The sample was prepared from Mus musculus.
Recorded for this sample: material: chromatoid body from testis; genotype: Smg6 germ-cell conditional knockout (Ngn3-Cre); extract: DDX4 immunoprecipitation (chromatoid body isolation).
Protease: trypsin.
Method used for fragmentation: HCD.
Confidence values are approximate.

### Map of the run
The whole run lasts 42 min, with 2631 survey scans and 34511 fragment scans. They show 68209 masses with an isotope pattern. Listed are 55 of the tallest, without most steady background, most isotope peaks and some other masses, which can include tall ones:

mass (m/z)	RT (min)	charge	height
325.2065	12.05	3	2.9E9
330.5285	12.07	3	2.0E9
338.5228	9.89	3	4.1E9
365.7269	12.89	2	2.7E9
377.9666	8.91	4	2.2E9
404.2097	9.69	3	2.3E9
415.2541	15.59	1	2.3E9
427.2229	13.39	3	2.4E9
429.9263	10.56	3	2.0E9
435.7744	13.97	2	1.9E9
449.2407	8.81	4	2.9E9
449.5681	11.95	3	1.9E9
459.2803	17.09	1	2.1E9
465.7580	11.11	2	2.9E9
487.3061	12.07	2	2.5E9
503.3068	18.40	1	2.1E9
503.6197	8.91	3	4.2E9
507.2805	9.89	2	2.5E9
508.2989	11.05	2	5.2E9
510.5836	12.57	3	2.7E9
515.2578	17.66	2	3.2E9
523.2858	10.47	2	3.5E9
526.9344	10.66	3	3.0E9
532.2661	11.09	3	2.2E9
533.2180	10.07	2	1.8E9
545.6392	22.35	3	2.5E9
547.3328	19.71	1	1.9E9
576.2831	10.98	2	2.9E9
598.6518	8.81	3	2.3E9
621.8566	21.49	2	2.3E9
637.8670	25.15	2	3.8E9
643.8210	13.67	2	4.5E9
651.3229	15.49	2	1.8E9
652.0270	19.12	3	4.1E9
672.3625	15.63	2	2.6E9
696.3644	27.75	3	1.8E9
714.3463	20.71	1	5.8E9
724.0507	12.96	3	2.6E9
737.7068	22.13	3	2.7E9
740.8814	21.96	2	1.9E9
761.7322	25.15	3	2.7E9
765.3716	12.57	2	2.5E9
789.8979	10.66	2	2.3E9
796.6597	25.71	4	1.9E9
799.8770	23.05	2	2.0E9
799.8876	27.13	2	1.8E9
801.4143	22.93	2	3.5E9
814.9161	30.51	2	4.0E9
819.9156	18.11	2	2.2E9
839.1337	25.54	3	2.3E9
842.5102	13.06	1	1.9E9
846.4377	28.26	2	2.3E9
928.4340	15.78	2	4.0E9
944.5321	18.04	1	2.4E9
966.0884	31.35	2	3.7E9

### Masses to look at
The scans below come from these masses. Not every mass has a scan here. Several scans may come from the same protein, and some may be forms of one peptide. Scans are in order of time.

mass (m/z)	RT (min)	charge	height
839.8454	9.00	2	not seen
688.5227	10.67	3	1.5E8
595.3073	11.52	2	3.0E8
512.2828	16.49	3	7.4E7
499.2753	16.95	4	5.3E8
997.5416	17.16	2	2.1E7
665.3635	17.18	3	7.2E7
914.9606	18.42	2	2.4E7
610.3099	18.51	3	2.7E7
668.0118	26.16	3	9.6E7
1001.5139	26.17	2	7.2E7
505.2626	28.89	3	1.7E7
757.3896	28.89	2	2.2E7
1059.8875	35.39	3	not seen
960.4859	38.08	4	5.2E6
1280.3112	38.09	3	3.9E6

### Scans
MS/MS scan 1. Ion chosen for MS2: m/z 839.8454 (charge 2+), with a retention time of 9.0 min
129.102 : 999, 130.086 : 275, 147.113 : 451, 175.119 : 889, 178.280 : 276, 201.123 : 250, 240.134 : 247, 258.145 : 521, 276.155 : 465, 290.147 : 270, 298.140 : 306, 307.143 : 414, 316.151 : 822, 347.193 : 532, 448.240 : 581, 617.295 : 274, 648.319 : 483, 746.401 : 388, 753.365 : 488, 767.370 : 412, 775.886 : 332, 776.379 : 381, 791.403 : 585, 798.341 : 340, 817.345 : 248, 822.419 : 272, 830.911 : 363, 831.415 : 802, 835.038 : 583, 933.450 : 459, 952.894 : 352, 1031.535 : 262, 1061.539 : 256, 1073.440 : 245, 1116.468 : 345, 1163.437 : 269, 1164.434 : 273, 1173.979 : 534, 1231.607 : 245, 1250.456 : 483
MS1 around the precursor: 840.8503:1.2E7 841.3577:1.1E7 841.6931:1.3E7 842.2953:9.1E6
Peak assignments: 129.102 y1-18; 130.086 y1-17; 147.113 y1; 201.123 b2; 298.140 b3-18; 307.143 y2; 316.151 b3; 1250.456 y11
Sequence: LSDLSTEDDDSGHC(cam)K
Assignment confidence: 90%
Source protein: Outer dense fiber protein 2 (Odf2, A3KGV1)

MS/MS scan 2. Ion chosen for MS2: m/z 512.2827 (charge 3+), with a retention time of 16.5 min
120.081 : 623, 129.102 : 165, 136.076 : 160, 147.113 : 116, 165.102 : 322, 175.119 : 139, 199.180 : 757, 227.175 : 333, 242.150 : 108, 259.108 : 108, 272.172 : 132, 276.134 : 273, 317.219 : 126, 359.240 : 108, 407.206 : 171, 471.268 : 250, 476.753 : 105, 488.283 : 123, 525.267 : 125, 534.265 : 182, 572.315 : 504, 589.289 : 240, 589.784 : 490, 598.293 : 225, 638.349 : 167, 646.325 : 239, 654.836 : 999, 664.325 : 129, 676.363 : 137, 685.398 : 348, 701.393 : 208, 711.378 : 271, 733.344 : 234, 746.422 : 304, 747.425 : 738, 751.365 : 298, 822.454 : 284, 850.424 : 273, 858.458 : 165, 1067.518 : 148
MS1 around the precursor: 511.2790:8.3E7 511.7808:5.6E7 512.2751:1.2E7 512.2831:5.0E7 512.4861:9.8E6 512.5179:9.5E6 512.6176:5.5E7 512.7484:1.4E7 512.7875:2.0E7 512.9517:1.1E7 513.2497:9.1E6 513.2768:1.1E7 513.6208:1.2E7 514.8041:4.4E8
Peak assignments: 175.119 y1; 199.180 a2; 227.175 b2; 242.150 int(LQ); 359.240 y3; 476.753 y8^2+; 488.283 y4; 534.265 y9^2+; 589.289 y10-18^2+; 589.784 y10-17^2+; 598.293 y10^2+; 646.325 y11-17^2+; 654.836 y11^2+; 701.393 y6; 711.378 y12^2+; 1067.518 y9
Sequence: LLLQDNHNVEALR
Assignment confidence: 99%
Source protein: Tetratricopeptide repeat protein 21B (Ttc21b, Q0HA38)
Probably mixed in: RC(cam)LYASVLTAQPR/3 at m/z 512.28, with 272.172 y2; 471.268 y4; 572.315 y5; 664.325 b5; 685.398 y6; 850.424 b7

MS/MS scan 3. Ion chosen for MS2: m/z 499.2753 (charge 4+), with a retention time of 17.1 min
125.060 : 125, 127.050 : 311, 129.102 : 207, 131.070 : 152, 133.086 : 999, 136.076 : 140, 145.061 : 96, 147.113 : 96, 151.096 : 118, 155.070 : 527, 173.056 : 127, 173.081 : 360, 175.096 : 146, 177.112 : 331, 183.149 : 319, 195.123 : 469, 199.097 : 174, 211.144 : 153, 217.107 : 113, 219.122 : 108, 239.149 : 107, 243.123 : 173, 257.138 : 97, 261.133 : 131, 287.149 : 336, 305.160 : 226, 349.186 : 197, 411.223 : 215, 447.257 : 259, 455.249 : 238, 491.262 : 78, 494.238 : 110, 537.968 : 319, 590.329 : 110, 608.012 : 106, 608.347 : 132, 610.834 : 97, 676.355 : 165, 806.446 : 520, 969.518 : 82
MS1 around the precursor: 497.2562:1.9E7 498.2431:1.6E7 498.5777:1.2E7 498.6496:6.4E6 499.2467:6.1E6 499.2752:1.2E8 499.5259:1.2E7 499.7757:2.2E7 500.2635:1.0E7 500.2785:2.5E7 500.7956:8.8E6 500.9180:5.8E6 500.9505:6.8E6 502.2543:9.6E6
Peak assignments: 129.102 y1-18; 145.061 a2; 147.113 y1; 173.056 b2; 447.257 y4; 537.968 y14^3+; 608.012 y16^3+; 608.347 y16^3+ iso1; 610.834 b11^2+; 676.355 b12^2+; 806.446 y14^2+
Sequence: GDPLPVKDRIEMPVATQK
Assignment confidence: 90%
Source protein: Ropporin-1-like protein (Ropn1l, Q9EQ00)

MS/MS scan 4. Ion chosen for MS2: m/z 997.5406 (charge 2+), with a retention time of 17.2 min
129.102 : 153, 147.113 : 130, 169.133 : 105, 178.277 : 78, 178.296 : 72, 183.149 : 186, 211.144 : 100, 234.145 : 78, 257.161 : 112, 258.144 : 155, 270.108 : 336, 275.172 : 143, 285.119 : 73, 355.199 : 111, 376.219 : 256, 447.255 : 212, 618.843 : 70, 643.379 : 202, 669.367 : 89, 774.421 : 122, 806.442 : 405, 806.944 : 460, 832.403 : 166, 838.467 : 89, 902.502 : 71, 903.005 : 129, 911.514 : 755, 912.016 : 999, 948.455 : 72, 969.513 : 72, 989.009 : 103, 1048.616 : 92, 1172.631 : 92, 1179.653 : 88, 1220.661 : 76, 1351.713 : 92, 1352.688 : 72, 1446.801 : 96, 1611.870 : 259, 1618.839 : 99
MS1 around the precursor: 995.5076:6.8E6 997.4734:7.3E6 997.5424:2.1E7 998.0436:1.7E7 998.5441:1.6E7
Same neutral mass as scan 3, at another charge and at about the same time. Shared peaks include that scan's y1, y4 and y14^2+.
Peak assignments: 129.102 y1-18; 147.113 y1; 183.149 int(PL-28); 211.144 int(PL); 257.161 y2-18; 258.144 y2-17; 270.108 b3; 275.172 y2; 376.219 y3; 447.255 y4; 643.379 y6; 774.421 y7; 806.442 y14^2+; 806.944 y14^2+ iso1; 902.502 y16-18^2+; 903.005 y16-17^2+; 911.514 y16^2+; 912.016 y16^2+ iso1; 989.009 precursor-17^2+; 1172.631 y10; 1220.661 b11; 1351.713 b12; 1611.870 y14; 1618.839 b15
Sequence: GDPLPVKDRIEMPVATQK
Assignment confidence: 99%
Source protein: Ropporin-1-like protein (Ropn1l, Q9EQ00)

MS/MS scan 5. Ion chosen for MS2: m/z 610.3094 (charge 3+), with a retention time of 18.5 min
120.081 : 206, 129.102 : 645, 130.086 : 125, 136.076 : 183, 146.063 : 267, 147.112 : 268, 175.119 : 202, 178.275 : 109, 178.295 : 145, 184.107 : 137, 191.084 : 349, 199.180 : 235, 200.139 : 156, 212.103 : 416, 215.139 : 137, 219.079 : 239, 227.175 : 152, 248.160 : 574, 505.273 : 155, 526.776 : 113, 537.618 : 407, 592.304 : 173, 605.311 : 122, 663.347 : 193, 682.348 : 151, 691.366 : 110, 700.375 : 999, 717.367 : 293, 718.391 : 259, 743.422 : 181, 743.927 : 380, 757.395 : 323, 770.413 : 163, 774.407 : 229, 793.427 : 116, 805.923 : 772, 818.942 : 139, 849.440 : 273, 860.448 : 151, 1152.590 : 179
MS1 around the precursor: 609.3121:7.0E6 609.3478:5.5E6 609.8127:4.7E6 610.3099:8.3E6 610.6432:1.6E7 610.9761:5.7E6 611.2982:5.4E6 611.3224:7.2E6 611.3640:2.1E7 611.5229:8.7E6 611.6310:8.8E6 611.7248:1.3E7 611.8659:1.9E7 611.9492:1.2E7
Peak assignments: 129.102 y1-18; 130.086 y1-17; 147.112 y1; 184.107 int(PN-28); 191.084 a2; 199.180 int(IL-28); 212.103 int(PN); 219.079 b2; 227.175 int(IL); 248.160 y2; 537.618 y14^3+; 605.311 y5; 682.348 int(PDREAI); 691.366 y12-18^2+; 700.375 y12^2+; 718.391 y6; 757.395 y13^2+; 805.923 y14^2+; 849.440 y15^2+
Sequence: MSPNPDREAILELDTK
Assignment confidence: 99%
Source protein: Tetratricopeptide repeat protein 21B (Ttc21b, Q0HA38)

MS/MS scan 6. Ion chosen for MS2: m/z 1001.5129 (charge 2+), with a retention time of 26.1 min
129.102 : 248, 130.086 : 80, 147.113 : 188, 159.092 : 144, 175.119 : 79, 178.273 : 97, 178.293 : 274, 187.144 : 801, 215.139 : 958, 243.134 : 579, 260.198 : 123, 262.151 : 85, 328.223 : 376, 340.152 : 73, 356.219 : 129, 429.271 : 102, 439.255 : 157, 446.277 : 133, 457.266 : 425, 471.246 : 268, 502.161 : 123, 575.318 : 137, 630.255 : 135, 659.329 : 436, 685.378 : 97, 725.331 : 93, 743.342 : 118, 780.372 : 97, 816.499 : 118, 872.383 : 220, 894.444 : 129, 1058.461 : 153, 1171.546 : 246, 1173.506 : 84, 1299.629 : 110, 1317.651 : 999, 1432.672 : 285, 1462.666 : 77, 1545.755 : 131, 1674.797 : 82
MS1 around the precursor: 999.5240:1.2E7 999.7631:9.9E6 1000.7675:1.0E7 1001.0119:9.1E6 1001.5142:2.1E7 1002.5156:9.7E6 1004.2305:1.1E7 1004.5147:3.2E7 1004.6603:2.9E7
Peak assignments: 129.102 y1-18; 130.086 y1-17; 147.113 y1; 159.092 immonium W; 187.144 a2; 215.139 b2; 243.134 int(LE); 260.198 y2; 328.223 b3; 356.219 int(ILE); 429.271 a4; 439.255 b4-18; 446.277 y3; 457.266 b4; 471.246 int(LELD); 502.161 int(DPC(cam)E); 575.318 y4; 630.255 int(PC(cam)EDK); 659.329 y10^2+; 685.378 b6; 743.342 int(PC(cam)EDKI); 816.499 y6; 894.444 y14^2+; 1299.629 y10-18; 1317.651 y10; 1432.672 y11; 1545.755 y12; 1674.797 y13
Sequence: TILELDPC(cam)EDKIEWIK
Assignment confidence: 99%
Source protein: Ropporin-1-like protein (Ropn1l, Q9EQ00)

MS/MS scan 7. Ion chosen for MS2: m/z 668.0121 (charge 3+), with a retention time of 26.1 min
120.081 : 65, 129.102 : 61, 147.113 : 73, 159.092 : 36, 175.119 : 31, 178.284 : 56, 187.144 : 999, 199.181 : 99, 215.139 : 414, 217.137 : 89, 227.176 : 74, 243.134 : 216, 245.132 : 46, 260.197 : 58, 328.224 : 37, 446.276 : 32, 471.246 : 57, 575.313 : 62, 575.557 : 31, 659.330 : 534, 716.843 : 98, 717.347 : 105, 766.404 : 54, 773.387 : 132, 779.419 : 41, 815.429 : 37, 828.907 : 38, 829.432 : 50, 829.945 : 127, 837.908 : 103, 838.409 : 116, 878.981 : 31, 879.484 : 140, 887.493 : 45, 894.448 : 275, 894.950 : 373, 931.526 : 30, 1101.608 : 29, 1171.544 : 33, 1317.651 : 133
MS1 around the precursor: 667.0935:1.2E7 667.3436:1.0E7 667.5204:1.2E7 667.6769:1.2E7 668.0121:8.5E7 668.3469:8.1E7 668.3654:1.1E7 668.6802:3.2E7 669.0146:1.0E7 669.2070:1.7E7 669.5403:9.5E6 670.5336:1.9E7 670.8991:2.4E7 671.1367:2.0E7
The same neutral mass as scan 6, at another charge and at about the same time. Shared peaks include scan 6's b3, y1, y2, y3, y4, y10, y10^2+ and y14^2+.
Peak assignments: 129.102 y1-18; 147.113 y1; 159.092 immonium W; 187.144 a2; 199.181 int(IL-28); 215.139 b2; 227.176 int(IL); 243.134 int(LE); 260.197 y2; 328.224 b3; 446.276 y3; 471.246 int(LELD); 575.313 y4; 659.330 y10^2+; 716.843 y11^2+; 717.347 y11^2+ iso1; 773.387 y12^2+; 828.907 y13-18^2+; 837.908 y13^2+; 838.409 y13^2+ iso1; 894.448 y14^2+; 894.950 y14^2+ iso1; 931.526 y7; 1317.651 y10
Sequence: TILELDPC(cam)EDKIEWIK
Assignment confidence: 99%
Source protein: Ropporin-1-like protein (Ropn1l, Q9EQ00)

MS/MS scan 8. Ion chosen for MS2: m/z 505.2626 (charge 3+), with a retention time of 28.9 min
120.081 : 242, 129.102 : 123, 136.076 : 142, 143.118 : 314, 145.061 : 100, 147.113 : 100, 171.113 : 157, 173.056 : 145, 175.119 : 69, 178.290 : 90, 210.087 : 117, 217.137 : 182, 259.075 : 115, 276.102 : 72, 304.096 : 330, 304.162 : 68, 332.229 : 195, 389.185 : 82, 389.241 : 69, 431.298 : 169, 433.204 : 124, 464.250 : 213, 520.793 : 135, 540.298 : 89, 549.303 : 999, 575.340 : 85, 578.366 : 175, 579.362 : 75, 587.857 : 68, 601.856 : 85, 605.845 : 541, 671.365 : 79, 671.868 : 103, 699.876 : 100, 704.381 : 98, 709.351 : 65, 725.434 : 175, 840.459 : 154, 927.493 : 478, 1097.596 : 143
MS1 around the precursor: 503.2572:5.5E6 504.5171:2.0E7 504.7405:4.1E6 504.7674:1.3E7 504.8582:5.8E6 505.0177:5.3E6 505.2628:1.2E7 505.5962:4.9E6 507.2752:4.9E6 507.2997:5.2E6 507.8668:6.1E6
Peak assignments: 120.081 immonium F; 129.102 y1-18; 143.118 int(IG-28); 145.061 a2; 147.113 y1; 171.113 int(IG); 173.056 b2; 276.102 a3; 304.096 b3; 332.229 y3; 431.298 y4; 464.250 y8^2+; 520.793 y9^2+; 540.298 y10-18^2+; 549.303 y10^2+; 578.366 y5; 605.845 y11^2+; 671.365 y12^2+; 671.868 y12^2+ iso1; 699.876 y13^2+; 725.434 y6; 840.459 y7; 927.493 y8; 1097.596 y10
Sequence: N(deam)GMIGLSDFFVGKK
Assignment confidence: 99%
Source protein: Ropporin-1-like protein (Ropn1l, Q9EQ00)

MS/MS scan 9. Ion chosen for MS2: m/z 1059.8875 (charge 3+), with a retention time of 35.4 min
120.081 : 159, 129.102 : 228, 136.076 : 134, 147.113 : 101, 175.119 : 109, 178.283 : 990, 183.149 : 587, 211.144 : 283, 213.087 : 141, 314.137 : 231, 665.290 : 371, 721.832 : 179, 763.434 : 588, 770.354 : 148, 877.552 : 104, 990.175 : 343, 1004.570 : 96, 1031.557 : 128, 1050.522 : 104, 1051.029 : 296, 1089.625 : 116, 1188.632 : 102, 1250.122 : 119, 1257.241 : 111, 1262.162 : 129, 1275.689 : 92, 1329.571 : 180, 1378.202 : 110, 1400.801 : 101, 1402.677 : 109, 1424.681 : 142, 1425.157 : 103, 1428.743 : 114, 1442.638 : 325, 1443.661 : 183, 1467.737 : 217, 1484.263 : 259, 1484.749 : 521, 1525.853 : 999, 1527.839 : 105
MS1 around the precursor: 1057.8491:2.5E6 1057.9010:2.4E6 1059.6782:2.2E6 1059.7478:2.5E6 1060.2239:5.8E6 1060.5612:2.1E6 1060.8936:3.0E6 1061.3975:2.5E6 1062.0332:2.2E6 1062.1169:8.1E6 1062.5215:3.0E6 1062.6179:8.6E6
Peak assignments: 120.081 immonium F; 129.102 y1-18; 147.113 y1; 183.149 a2; 211.144 b2; 213.087 int(PD); 763.434 y13^2+; 770.354 b13^2+; 877.552 y7; 1089.625 y9; 1188.632 y20^2+; 1262.162 y21^2+; 1378.202 y23^2+; 1402.677 b12; 1484.263 y25^2+; 1525.853 y13
Sequence: PLPDTMFC(cam)AQQIHIPPELPDILKQFTK
Assignment confidence: 90%
Source protein: Ropporin-1-like protein (Ropn1l, Q9EQ00)

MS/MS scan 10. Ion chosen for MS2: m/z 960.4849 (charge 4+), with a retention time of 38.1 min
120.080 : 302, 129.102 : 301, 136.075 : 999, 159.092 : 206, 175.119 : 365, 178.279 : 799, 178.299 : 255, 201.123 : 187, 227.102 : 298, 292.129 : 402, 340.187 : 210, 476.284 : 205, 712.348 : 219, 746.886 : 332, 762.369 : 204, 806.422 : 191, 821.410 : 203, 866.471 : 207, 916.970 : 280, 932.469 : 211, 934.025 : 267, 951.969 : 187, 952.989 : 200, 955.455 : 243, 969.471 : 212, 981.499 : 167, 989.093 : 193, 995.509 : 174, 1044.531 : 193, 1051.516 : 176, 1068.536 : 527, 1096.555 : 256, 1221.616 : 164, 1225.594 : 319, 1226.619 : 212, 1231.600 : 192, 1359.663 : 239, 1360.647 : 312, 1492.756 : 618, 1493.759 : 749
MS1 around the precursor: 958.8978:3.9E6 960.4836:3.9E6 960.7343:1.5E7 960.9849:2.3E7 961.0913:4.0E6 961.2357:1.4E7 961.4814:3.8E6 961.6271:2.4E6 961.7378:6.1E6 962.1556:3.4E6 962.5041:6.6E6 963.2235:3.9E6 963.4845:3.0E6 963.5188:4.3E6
Peak assignments: 120.080 immonium F; 136.075 immonium Y; 175.119 y1; 201.123 int(LS); 227.102 int(PE); 292.129 int(YQ); 340.187 int(PEL); 476.284 y4; 746.886 y13^2+; 866.471 y7; 969.471 b8; 995.509 y8; 1068.536 b9; 1096.555 y9; 1225.594 y10; 1231.600 b10; 1359.663 b11; 1492.756 y13; 1493.759 y13 iso1
Sequence: IPFETFAYVYQYLSGLDPELPAVETENYLTSLR
Assignment confidence: 90%
Source protein: Ropporin-1-like protein (Ropn1l, Q9EQ00)

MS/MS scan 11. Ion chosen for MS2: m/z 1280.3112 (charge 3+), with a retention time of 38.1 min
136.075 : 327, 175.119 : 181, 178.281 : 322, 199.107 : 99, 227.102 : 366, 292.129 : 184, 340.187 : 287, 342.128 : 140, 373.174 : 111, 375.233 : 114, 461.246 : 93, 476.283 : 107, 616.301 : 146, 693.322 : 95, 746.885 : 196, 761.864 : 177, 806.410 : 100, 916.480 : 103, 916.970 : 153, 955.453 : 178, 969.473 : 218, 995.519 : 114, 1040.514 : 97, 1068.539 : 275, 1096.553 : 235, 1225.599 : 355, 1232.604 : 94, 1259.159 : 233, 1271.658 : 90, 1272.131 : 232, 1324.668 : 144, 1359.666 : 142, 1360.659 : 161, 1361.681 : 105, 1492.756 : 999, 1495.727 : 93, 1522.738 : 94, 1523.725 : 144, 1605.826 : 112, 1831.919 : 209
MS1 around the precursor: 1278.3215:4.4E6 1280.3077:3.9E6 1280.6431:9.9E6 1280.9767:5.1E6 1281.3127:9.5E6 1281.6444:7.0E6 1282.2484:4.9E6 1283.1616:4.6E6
Same neutral mass as scan 10, in a different charge state and at about the same time. The peaks in common include that scan's b11, y1, y4, y8, y9, y10, y13 and y13^2+.
Peak assignments: 136.075 immonium Y; 175.119 y1; 199.107 int(PE-28); 227.102 int(PE); 292.129 int(YQ); 340.187 int(PEL); 342.128 int(DPE); 373.174 int(SGLD); 375.233 y3; 476.283 y4; 693.322 int(PFETFA); 746.885 y13^2+; 806.410 b7; 916.480 y16^2+; 969.473 b8; 995.519 y8; 1068.539 b9; 1096.553 y9; 1225.599 y10; 1324.668 y11; 1359.666 b11; 1360.659 b11 iso1; 1492.756 y13; 1522.738 b12; 1605.826 y14; 1831.919 y16
Sequence: IPFETFAYVYQYLSGLDPELPAVETENYLTSLR
Assignment confidence: 90%
Source protein: Ropporin-1-like protein (Ropn1l, Q9EQ00)

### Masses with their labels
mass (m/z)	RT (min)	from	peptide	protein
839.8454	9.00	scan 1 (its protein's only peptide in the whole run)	LSDLSTEDDDSGHC(cam)K	Odf2 (rests on one peptide)
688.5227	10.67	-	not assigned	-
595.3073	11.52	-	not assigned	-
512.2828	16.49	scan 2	LLLQDNHNVEALR	Ttc21b
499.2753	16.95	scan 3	GDPLPVKDRIEMPVATQK	Ropn1l
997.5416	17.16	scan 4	GDPLPVKDRIEMPVATQK	Ropn1l
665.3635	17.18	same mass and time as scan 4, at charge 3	GDPLPVKDRIEMPVATQK	Ropn1l
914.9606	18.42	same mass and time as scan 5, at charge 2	MSPNPDREAILELDTK	Ttc21b
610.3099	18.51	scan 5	MSPNPDREAILELDTK	Ttc21b
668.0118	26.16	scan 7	TILELDPC(cam)EDKIEWIK	Ropn1l
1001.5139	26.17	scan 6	TILELDPC(cam)EDKIEWIK	Ropn1l
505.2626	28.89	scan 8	N(deam)GMIGLSDFFVGKK	Ropn1l
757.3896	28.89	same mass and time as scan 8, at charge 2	N(deam)GMIGLSDFFVGKK	Ropn1l
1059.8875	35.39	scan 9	PLPDTMFC(cam)AQQIHIPPELPDILKQFTK	Ropn1l
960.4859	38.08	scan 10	IPFETFAYVYQYLSGLDPELPAVETENYLTSLR	Ropn1l
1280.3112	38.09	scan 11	IPFETFAYVYQYLSGLDPELPAVETENYLTSLR	Ropn1l

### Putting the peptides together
- Scans 2 and 5: 2 peptides of Tetratricopeptide repeat protein 21B (Ttc21b, Q0HA38). These scans cover residues 83-98 and 238-250 of its 1315 residues.
- Scans 3, 4, 6, 7, 8, 9, 10 and 11: 5 peptides of Ropporin-1-like protein (Ropn1l, Q9EQ00). These scans cover residues 2-28, 52-69, 113-128, 163-195 and 203-216 of its 218 residues.